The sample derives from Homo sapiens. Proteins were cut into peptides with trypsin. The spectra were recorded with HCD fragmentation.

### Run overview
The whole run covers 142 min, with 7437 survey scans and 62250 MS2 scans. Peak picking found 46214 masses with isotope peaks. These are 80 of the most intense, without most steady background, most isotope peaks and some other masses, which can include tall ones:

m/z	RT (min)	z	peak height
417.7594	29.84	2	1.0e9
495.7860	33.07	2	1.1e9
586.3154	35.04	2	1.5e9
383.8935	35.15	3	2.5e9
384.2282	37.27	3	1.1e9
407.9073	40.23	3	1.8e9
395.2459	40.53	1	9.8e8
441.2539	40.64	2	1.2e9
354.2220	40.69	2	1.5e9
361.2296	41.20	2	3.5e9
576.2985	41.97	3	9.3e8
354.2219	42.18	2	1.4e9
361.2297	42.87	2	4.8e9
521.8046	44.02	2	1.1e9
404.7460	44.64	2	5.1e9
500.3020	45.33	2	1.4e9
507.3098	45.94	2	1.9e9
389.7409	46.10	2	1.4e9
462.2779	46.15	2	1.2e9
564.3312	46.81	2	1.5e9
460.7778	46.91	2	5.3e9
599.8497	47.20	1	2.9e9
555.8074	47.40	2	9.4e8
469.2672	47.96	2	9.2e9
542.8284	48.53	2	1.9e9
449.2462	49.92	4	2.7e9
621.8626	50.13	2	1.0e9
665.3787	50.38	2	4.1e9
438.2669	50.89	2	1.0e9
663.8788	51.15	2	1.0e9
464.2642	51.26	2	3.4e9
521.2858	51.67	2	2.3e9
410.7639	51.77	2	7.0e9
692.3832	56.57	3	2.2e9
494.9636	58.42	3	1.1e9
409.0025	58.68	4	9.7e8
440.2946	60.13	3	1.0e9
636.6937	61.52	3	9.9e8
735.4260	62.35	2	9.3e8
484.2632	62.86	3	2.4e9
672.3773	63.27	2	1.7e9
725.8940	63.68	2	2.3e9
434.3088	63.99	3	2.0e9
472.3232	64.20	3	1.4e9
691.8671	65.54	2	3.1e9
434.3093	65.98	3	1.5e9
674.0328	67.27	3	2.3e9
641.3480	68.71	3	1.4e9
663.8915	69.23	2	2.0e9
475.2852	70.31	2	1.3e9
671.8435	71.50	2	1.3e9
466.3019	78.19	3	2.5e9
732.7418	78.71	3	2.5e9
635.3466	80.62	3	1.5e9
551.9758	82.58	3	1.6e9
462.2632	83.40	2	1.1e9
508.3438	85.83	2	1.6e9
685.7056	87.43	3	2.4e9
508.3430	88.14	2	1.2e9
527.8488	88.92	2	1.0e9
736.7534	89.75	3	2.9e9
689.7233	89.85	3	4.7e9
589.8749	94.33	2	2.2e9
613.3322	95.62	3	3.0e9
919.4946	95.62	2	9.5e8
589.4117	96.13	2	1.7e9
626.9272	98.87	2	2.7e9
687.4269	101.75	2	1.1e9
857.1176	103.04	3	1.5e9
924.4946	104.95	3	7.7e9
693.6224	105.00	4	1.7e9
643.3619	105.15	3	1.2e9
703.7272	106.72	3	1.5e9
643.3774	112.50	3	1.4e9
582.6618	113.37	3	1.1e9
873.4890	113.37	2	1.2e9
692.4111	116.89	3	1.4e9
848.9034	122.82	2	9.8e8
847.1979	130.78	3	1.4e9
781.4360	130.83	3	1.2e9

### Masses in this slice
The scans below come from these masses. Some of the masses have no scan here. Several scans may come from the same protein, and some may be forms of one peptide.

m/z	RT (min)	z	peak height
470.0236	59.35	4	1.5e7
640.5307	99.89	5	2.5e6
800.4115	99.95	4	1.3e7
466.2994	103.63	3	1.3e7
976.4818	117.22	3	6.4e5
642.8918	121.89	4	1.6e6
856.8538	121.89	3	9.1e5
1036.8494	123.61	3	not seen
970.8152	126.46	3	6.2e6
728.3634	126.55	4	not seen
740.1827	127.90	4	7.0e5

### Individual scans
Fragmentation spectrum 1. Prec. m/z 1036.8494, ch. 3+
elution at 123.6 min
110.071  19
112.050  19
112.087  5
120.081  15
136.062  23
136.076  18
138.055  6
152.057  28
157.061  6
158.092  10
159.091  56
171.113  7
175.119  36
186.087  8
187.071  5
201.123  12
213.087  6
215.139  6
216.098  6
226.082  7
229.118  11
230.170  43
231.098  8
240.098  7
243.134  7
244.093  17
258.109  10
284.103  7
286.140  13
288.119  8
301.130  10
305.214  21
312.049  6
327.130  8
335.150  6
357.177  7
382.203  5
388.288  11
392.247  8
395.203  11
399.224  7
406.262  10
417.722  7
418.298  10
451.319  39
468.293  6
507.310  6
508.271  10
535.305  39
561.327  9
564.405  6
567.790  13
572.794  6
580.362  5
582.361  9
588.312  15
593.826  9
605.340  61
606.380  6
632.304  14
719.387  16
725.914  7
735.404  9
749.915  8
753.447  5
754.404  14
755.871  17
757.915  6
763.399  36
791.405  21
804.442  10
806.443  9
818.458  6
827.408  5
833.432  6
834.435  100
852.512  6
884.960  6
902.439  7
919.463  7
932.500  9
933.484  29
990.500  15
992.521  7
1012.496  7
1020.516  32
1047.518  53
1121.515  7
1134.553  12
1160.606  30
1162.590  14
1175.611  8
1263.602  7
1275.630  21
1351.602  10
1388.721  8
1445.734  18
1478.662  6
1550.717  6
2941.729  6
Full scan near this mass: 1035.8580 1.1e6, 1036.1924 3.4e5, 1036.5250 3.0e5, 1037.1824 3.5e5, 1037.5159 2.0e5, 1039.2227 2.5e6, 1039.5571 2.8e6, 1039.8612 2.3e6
Candidates:
1. (tmtpro)-TEPMAWNETADLGLDIGAQGEPLGYR: high, 99%
Assigned peaks: y1 (175.119); y3 (395.203); y5 (605.340); y7 (791.405); y8 (919.463); y9 (990.500); y10 (1047.518); y11 (1160.606); y12 (1275.630); y13 (1388.721); y14 (1445.734); b1 (406.262); b2 (535.305); b4 (763.399); b5 (834.435); b6 (1020.516); b7 (1134.553); b8 (1263.602); b11 (1550.717); y1-NH3 (158.092); y5-NH3 (588.312); y8-NH3 (902.439); a2 (507.310); a4 (735.404); a5 (806.443); a6 (992.521); int. LG (171.113); int. QG (186.087); int. AD (187.071); int. DL-CO (201.123); int. ET-H2O (213.087); int. NE-CO (216.098); int. NE-H2O (226.082); int. DL (229.118); int. ET (231.098); int. NE (244.093); int. DLG (286.140); int. TAD (288.119); int. WN (301.130); int. ADLG (357.177); int. DLGL (399.224); imm(R-NH3) (112.087); imm(Y) (136.076); imm(W) (159.091); whole tag (305.214)

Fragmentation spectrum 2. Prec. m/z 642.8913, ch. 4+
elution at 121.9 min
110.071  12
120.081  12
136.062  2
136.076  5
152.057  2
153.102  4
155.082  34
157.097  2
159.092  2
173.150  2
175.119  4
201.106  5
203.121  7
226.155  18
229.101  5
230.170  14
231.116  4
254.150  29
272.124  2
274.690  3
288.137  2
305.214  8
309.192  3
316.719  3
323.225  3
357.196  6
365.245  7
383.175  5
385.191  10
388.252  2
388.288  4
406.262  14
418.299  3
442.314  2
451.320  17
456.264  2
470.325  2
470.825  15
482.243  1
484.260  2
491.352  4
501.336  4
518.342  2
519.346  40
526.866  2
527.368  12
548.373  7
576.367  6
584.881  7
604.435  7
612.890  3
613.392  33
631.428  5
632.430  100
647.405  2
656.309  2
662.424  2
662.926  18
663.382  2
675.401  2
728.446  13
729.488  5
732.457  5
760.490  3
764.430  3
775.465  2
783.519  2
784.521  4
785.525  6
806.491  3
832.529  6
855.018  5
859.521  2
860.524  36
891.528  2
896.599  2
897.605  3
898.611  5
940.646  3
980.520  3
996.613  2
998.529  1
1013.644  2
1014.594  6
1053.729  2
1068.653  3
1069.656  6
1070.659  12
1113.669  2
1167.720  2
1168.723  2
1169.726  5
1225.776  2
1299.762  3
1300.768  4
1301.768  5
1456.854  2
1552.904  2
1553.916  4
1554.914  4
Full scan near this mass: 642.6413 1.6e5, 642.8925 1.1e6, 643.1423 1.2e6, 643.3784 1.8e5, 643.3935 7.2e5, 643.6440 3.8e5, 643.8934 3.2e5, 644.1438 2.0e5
Candidates:
1. (tmtpro)-TLLPMPGVMVGDIGK(tmtpro)K(tmtpro): high, 99%
Assigned peaks: y1 (451.320); y2^2 (442.314); y3 (940.646); y3^2 (470.825); y4 (1053.729); y4^2 (527.368); y5^2 (584.881); y6 (1225.776); y6^2 (613.392); y7^2 (662.926); y8^2 (728.446); y10^2 (806.491); y11^2 (855.018); b1 (406.262); b2 (519.346); b3 (632.430); b4 (729.488); b5 (860.524); b7 (1014.594); b8 (1113.669); y5-NH3^2 (576.367); b2-H2O (501.336); a2 (491.352); a3 (604.435); a5 (832.529); int. PG (155.082); int. GV (157.097); int. PM-CO (201.106); int. VM-CO (203.121); int. PM (229.101); int. VM (231.116); int. PGV (254.150); int. VGD (272.124); int. GVM (288.137); int. PMPG (383.175); int. MPGV (385.191); int. PMPGV (482.243); int. PGVMV (484.260); whole tag (305.214)

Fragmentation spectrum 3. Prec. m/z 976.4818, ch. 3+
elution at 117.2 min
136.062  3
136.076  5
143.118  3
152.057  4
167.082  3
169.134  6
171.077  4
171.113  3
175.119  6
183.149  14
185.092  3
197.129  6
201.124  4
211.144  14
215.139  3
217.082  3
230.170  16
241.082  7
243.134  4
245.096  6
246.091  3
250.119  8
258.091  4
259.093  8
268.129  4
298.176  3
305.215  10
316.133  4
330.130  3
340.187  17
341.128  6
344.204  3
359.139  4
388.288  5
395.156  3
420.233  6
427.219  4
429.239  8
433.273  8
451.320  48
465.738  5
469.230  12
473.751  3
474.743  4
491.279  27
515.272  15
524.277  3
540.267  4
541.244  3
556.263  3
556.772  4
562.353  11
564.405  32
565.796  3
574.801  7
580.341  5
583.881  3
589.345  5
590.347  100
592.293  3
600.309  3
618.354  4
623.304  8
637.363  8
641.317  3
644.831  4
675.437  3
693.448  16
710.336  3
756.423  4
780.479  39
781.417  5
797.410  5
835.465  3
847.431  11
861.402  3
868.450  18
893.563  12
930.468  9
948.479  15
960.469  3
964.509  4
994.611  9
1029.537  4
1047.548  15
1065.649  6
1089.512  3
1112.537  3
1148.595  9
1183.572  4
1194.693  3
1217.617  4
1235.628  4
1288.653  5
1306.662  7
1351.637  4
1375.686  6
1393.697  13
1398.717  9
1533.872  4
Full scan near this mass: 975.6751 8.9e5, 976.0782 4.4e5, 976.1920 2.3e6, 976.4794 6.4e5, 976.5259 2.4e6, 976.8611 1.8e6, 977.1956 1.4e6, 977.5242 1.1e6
Candidates:
1. (tmtpro)-QFGPTEEEEIPVLEYPM(ox)QQWR selected as M+1: low, 40%
2. something unlisted: low, 60%
Assigned peaks: y1 (175.119); y6 (861.402); b1 (433.273); b2 (580.341); b3 (637.363); b5 (835.465); b6 (964.509); b9 (1351.637); y6-CH4SO (797.410); y7-CH4SO (960.469); y8-CH4SO (1089.512); y11-CH4SO (1398.717); imm(Y) (136.076); whole tag (305.215)

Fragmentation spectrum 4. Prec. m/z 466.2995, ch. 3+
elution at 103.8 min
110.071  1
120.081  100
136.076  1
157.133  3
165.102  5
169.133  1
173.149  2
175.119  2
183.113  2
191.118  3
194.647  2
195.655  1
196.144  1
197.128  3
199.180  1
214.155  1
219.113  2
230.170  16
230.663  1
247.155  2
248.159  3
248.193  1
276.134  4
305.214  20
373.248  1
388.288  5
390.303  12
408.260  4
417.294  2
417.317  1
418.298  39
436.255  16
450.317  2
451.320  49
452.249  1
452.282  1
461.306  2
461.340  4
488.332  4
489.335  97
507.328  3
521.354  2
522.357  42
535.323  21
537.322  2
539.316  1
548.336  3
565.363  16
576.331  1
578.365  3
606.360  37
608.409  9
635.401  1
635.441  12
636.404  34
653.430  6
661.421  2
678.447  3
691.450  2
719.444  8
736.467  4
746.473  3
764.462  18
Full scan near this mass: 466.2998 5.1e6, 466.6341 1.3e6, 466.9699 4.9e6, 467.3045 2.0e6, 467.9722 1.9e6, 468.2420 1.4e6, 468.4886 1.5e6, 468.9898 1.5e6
Candidates:
1. (tmtpro)-MVALLNK(tmtpro): fairly high, 90%
Assigned peaks: y1 (451.320); y2 (565.363); y3 (678.447); b1 (436.255); b2 (535.323); b3 (606.360); b4 (719.444); y2-NH3 (548.336); y3-NH3 (661.421); a1 (408.260); a2 (507.328); a3 (578.365); a4 (691.450); whole tag (305.214)

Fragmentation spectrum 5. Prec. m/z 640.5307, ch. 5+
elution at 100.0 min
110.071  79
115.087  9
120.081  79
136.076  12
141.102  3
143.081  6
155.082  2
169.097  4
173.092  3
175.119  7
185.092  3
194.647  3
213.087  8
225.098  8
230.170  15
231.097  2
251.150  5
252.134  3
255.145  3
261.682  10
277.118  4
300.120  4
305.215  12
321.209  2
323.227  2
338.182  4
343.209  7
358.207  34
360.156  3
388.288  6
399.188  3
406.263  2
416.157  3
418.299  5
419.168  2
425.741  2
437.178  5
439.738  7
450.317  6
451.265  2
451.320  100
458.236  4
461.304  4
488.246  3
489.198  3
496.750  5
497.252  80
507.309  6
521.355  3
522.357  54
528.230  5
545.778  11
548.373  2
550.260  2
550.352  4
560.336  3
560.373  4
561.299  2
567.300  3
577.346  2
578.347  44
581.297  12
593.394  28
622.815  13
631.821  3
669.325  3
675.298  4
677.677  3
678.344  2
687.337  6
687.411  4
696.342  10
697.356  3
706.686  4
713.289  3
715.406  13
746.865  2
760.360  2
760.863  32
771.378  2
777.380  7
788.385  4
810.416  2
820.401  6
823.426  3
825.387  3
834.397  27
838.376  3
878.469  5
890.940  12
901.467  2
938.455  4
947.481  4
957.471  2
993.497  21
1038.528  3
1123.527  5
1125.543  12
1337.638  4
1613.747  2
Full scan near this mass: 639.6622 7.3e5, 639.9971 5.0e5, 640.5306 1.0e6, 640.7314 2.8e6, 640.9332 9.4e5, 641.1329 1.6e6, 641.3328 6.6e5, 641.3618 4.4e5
Candidates:
1. (tmtpro)-TTAHYDPATEEFIIHSPDFEAAK(tmtpro): high, 99%
Assigned peaks: y1 (451.320); y2 (522.357); y2^2 (261.682); y3 (593.394); b1 (406.263); b2 (507.309); b3 (578.347); b4 (715.406); b4^2 (358.207); b5 (878.469); b5^2 (439.738); b6 (993.497); b6^2 (497.252); b7^2 (545.778); b8^2 (581.297); b9^2 (631.821); b10^2 (696.342); b11^2 (760.863); b12^2 (834.397); b13^2 (890.940); b14^2 (947.481); b15^3 (677.677); b16^3 (706.686); b18^3 (777.380); b3-H2O (560.336); b6-H2O^2 (488.246); b9-H2O^2 (622.815); b10-H2O^2 (687.337); b12-H2O^2 (825.387); a3 (550.352); a4 (687.411); int. AA-CO (115.087); int. PA-CO (141.102); int. AA (143.081); int. TA-H2O (155.082); int. PA (169.097); int. TA (173.092); int. SP (185.092); int. DP (213.087); int. HS (225.098); int. TE (231.097); int. IH (251.150); int. EF (277.118); int. SPD (300.120); int. IHS (338.182); int. PDF (360.156); int. PATE (399.188); int. HYD (416.157); int. HSPD (437.178); int. IIHS (451.265); int. PDFE (489.198); int. PATEE (528.230); int. PATEEF (675.298); imm(H) (110.071); imm(F) (120.081); imm(Y) (136.076); whole tag (305.215)

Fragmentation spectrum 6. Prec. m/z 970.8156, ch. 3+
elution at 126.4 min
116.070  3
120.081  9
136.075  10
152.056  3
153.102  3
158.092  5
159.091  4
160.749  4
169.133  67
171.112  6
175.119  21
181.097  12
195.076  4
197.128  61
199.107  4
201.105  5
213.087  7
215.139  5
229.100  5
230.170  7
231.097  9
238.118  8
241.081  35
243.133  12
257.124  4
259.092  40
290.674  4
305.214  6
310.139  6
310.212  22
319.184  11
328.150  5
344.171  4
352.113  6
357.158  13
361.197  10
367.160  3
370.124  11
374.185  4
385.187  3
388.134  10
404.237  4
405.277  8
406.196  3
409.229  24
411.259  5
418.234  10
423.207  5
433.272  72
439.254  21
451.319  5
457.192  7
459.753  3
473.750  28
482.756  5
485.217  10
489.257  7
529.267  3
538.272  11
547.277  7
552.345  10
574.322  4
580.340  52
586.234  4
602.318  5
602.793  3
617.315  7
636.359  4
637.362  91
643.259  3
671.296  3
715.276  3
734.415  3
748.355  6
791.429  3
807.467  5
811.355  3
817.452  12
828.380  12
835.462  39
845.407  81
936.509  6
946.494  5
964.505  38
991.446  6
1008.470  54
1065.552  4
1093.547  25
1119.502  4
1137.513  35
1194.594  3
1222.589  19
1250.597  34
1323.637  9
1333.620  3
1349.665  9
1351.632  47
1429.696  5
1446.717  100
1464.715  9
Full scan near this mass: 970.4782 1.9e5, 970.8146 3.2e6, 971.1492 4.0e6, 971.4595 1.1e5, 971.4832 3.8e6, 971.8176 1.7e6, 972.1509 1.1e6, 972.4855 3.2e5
Candidates:
1. (tmtpro)-QFGPTEEEEIPVLEYPMQQWR: high, 99%
Assigned peaks: y1 (175.119); y2 (361.197); y3 (489.257); y4 (617.315); y5 (748.355); y6 (845.407); y6^2 (423.207); y7 (1008.470); y8 (1137.513); y9 (1250.597); y10 (1349.665); y11 (1446.717); b1 (433.272); b2 (580.340); b3 (637.362); b4 (734.415); b5 (835.462); b6 (964.505); b7 (1093.547); b8 (1222.589); b9 (1351.632); b10 (1464.715); y1-NH3 (158.092); y2-NH3 (344.171); y6-NH3 (828.380); y7-NH3 (991.446); y8-H2O (1119.502); y11-NH3 (1429.696); b5-H2O (817.452); b6-H2O (946.494); b9-H2O (1333.620); a1 (405.277); a2 (552.345); a5 (807.467); a6 (936.509); a7 (1065.552); a8 (1194.594); a9 (1323.637); int. PV-CO (169.133); int. PT-CO (171.112); int. PT-H2O (181.097); int. PV (197.128); int. PT (199.107); int. PM-CO (201.105); int. TE-H2O (213.087); int. EI-CO (215.139); int. PM (229.100); int. TE (231.097); int. EE-H2O (241.081); int. EI (243.133); int. QQ (257.124); int. EE (259.092); int. PTE-H2O (310.139); int. IPV (310.212); int. PTE (328.150); int. PMQ (357.158); int. EEE-H2O (370.124); int. EEE (388.134); int. LEY (406.196); int. EIPV (439.254); int. PTEE (457.192); int. PMQQ (485.217); int. PTEEE (586.234); int. PVLEY (602.318); int. PMQQW (671.296); int. PTEEEE (715.276); imm(F) (120.081); imm(Y) (136.075); imm(W) (159.091); whole tag (305.214)

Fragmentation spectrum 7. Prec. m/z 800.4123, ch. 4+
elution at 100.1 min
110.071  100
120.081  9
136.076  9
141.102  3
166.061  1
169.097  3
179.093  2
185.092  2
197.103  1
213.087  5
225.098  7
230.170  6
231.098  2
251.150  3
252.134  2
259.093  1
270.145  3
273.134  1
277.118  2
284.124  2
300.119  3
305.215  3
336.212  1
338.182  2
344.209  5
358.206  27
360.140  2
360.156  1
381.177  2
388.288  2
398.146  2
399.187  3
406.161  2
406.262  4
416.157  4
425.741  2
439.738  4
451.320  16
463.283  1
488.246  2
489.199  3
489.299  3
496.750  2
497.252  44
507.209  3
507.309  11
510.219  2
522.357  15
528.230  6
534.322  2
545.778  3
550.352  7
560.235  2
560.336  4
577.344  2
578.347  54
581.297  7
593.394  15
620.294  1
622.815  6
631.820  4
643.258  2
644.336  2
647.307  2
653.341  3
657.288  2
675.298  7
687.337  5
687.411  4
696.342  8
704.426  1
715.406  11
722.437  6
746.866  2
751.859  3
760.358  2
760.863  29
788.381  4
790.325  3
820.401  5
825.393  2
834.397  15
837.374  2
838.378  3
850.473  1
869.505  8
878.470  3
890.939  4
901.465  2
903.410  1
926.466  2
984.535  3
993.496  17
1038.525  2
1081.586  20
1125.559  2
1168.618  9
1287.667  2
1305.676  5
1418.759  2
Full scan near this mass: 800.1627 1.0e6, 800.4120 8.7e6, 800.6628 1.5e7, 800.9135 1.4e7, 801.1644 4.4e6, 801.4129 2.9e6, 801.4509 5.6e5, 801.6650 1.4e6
Same neutral mass as scan 5, at another charge and at about the same time. Recurring here: scan 5's b9^2, b10^2, b11^2, b12^2, b13^2, y1, y2 and y3.
Candidates:
1. (tmtpro)-TTAHYDPATEEFIIHSPDFEAAK(tmtpro): high, 99%
Assigned peaks: y1 (451.320); y2 (522.357); y3 (593.394); y4 (722.437); y5 (869.505); y6 (984.535); y7 (1081.586); y8 (1168.618); y9 (1305.676); y9^2 (653.341); y10 (1418.759); b1 (406.262); b2 (507.309); b3 (578.347); b4 (715.406); b4^2 (358.206); b5 (878.470); b5^2 (439.738); b6 (993.496); b6^2 (497.252); b7^2 (545.778); b8^2 (581.297); b9^2 (631.820); b10^2 (696.342); b11^2 (760.863); b12^2 (834.397); b13^2 (890.939); y4-H2O (704.426); y9-H2O (1287.667); y9-H2O^2 (644.336); b2-H2O (489.299); b3-H2O (560.336); b6-H2O^2 (488.246); b9-H2O^2 (622.815); b10-H2O^2 (687.337); b11-H2O^2 (751.859); b12-H2O^2 (825.393); a3 (550.352); a4 (687.411); a5 (850.473); int. PA-CO (141.102); int. PA (169.097); int. SP (185.092); int. HS-CO (197.103); int. DP (213.087); int. HS (225.098); int. TE (231.098); int. IH (251.150); int. PAT-H2O (252.134); int. EE (259.093); int. PAT (270.145); int. EF (277.118); int. DPA (284.124); int. SPD (300.119); int. IHS (338.182); int. TEE (360.140); int. PDF (360.156); int. PATE (399.187); int. EEF (406.161); int. HYD (416.157); int. PDFE (489.199); int. TEEF (507.209); int. PATEE (528.230); int. PDFEA (560.235); int. PATEEF (675.298); imm(H) (110.071); imm(F) (120.081); imm(Y) (136.076); whole tag (305.215)

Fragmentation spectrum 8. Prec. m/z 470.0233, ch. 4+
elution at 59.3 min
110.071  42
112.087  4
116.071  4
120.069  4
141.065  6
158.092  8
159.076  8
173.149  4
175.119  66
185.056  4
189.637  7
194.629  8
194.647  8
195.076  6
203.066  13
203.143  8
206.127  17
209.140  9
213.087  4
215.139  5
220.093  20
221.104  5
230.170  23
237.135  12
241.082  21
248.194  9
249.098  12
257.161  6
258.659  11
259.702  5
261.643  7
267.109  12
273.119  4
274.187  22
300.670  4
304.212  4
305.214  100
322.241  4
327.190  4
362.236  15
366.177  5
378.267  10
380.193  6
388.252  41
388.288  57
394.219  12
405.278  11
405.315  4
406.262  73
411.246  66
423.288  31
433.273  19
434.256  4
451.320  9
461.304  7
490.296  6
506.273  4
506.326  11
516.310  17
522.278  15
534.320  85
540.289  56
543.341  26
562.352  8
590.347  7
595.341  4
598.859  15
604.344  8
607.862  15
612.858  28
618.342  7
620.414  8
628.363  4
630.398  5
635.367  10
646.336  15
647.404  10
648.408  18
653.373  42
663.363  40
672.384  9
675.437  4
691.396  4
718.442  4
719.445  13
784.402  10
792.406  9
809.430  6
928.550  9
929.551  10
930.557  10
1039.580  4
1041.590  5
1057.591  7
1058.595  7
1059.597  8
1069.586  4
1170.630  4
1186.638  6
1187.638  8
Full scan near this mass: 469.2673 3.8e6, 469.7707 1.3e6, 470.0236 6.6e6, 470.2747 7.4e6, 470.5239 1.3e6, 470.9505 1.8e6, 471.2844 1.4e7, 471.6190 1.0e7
Candidates:
1. (tmtpro)-TQEEK(tmtpro)LEHVR: high, 99%
Assigned peaks: y1 (175.119); y2 (274.187); y3 (411.246); y3^2 (206.127); y4 (540.289); y5 (653.373); y5^2 (327.190); y6^2 (543.341); y7^2 (607.862); y8^2 (672.384); b1 (406.262); b2 (534.320); b3 (663.363); b4 (792.406); b5^2 (612.858); y1-NH3 (158.092); y2-NH3 (257.161); y3-NH3 (394.219); y4-H2O (522.278); y4-H2O^2 (261.643); y7-H2O^2 (598.859); b2-H2O (516.310); b3-NH3 (646.336); b5-NH3^2 (604.344); a1 (378.267); a2 (506.326); a3 (635.367); int. HV-CO (209.140); int. HV (237.135); int. EH-H2O (249.098); int. EH (267.109); int. EHV (366.177); int. LEH (380.193); int. EK(tmtpro) (562.352); int. EK(tmtpro)L (675.437); int. EEK(tmtpro) (691.396); imm(H) (110.071); imm(R-NH3) (112.087); whole tag (305.214)

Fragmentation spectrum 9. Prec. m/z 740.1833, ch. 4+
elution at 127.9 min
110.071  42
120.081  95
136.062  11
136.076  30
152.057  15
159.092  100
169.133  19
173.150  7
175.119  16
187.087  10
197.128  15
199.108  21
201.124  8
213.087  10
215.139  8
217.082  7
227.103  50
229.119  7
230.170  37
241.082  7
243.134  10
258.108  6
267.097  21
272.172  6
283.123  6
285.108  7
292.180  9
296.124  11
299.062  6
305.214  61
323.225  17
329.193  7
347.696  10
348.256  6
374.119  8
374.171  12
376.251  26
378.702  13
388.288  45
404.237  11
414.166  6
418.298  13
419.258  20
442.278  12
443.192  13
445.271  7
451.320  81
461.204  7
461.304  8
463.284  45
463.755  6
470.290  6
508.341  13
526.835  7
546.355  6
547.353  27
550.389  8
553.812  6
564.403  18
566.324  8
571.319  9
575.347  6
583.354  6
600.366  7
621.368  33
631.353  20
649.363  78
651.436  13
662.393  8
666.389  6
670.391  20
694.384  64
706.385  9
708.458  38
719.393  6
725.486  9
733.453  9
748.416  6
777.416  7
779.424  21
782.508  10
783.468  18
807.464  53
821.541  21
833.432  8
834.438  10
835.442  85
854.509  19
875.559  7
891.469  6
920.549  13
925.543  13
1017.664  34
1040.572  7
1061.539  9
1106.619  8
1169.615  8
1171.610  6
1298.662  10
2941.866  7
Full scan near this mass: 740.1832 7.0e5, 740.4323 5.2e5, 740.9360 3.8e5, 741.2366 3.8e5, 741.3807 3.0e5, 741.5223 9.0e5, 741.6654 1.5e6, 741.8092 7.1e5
Candidates:
1. (tmtpro)-ASWWPEFSVNK(tmtpro)PVIGSLK(tmtpro): high, 99%
Assigned peaks: y1 (451.320); y2 (564.403); y3 (651.436); y4 (708.458); y5 (821.541); y7 (1017.664); y8^2 (725.486); y9^2 (782.508); y11^2 (875.559); b1 (376.251); b2 (463.284); b3 (649.363); b4 (835.442); b6 (1061.539); b2-H2O (445.271); b3-H2O (631.353); a1 (348.256); a3 (621.368); int. PEF (374.171); int. PEFS (461.204); int. SVNK(tmtpro) (733.453); imm(F) (120.081); imm(W) (159.092); whole tag (305.214)

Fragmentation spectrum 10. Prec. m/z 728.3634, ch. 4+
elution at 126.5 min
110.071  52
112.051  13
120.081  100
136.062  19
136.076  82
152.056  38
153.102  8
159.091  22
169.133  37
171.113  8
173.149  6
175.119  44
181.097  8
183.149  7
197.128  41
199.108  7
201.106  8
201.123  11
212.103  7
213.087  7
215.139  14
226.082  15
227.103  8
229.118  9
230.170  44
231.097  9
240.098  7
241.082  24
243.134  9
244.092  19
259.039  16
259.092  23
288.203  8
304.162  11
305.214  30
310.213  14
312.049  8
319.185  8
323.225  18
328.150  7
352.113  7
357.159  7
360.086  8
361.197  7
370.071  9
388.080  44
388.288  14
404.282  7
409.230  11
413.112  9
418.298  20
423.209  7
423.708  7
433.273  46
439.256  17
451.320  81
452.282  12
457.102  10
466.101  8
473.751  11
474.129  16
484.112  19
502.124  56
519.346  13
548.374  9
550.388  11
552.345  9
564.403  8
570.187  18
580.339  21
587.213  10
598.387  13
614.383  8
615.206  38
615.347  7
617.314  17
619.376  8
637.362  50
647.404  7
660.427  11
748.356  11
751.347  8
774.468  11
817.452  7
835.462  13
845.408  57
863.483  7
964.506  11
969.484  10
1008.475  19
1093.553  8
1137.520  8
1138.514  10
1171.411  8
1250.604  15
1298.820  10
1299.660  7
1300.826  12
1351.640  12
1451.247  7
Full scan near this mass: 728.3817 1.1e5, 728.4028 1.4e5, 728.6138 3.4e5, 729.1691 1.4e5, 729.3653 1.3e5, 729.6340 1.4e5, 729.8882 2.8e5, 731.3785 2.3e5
The same neutral mass as scan 6, at another charge and at about the same time. Shared peaks include scan 6's y2, y4, y5, y6, y6^2, y7, y8 and y9.
Candidates:
1. (tmtpro)-QFGPTEEEEIPVLEYPMQQWR: high, 99%
Assigned peaks: y1 (175.119); y2 (361.197); y4 (617.314); y5 (748.356); y6 (845.408); y6^2 (423.209); y7 (1008.475); y8 (1137.520); y9 (1250.604); b1 (433.273); b2 (580.339); b3 (637.362); b5 (835.462); b6 (964.506); b7 (1093.553); b9 (1351.640); b5-H2O (817.452); a2 (552.345); int. IPV (310.213); int. PTE (328.150); int. PMQ (357.159); int. EIPV (439.256); imm(F) (120.081); imm(Y) (136.076); imm(W) (159.091); whole tag (305.214); y6^2+i (423.708); y8+i (1138.514)

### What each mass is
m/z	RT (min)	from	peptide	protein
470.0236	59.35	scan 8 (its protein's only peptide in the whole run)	(tmtpro)-TQEEK(tmtpro)LEHVR	TRIM55 (rests on one peptide)
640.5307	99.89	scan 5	(tmtpro)-TTAHYDPATEEFIIHSPDFEAAK(tmtpro)	ACOX3
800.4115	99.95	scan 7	(tmtpro)-TTAHYDPATEEFIIHSPDFEAAK(tmtpro)	ACOX3
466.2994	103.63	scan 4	(tmtpro)-MVALLNK(tmtpro)	CTNNB1
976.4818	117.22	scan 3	(tmtpro)-QFGPTEEEEIPVLEYPM(ox)QQWR selected as M+1 (only a guess)	ACOX3, if the peptide is right
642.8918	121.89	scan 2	(tmtpro)-TLLPMPGVMVGDIGK(tmtpro)K(tmtpro)	ACOX3
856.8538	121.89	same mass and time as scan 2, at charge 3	(tmtpro)-TLLPMPGVMVGDIGK(tmtpro)K(tmtpro)	ACOX3
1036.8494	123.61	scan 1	(tmtpro)-TEPMAWNETADLGLDIGAQGEPLGYR	CTNNB1
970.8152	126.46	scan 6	(tmtpro)-QFGPTEEEEIPVLEYPMQQWR	ACOX3
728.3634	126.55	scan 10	(tmtpro)-QFGPTEEEEIPVLEYPMQQWR	ACOX3
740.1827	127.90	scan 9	(tmtpro)-ASWWPEFSVNK(tmtpro)PVIGSLK(tmtpro)	ACOX3

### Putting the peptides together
- Scans 1 and 4: 2 peptides of Catenin beta-1 (CTNNB1, P35222). These scans cover residues 282-288 and 685-710 of its 781 residues.
- Scans 2, 5, 6, 7, 9 and 10: 4 peptides of Peroxisomal acyl-coenzyme A oxidase 3 (ACOX3, O15254). These scans cover residues 172-194, 235-250, 335-355 and 680-697 of its 700 residues. Scan 3 may belong here too.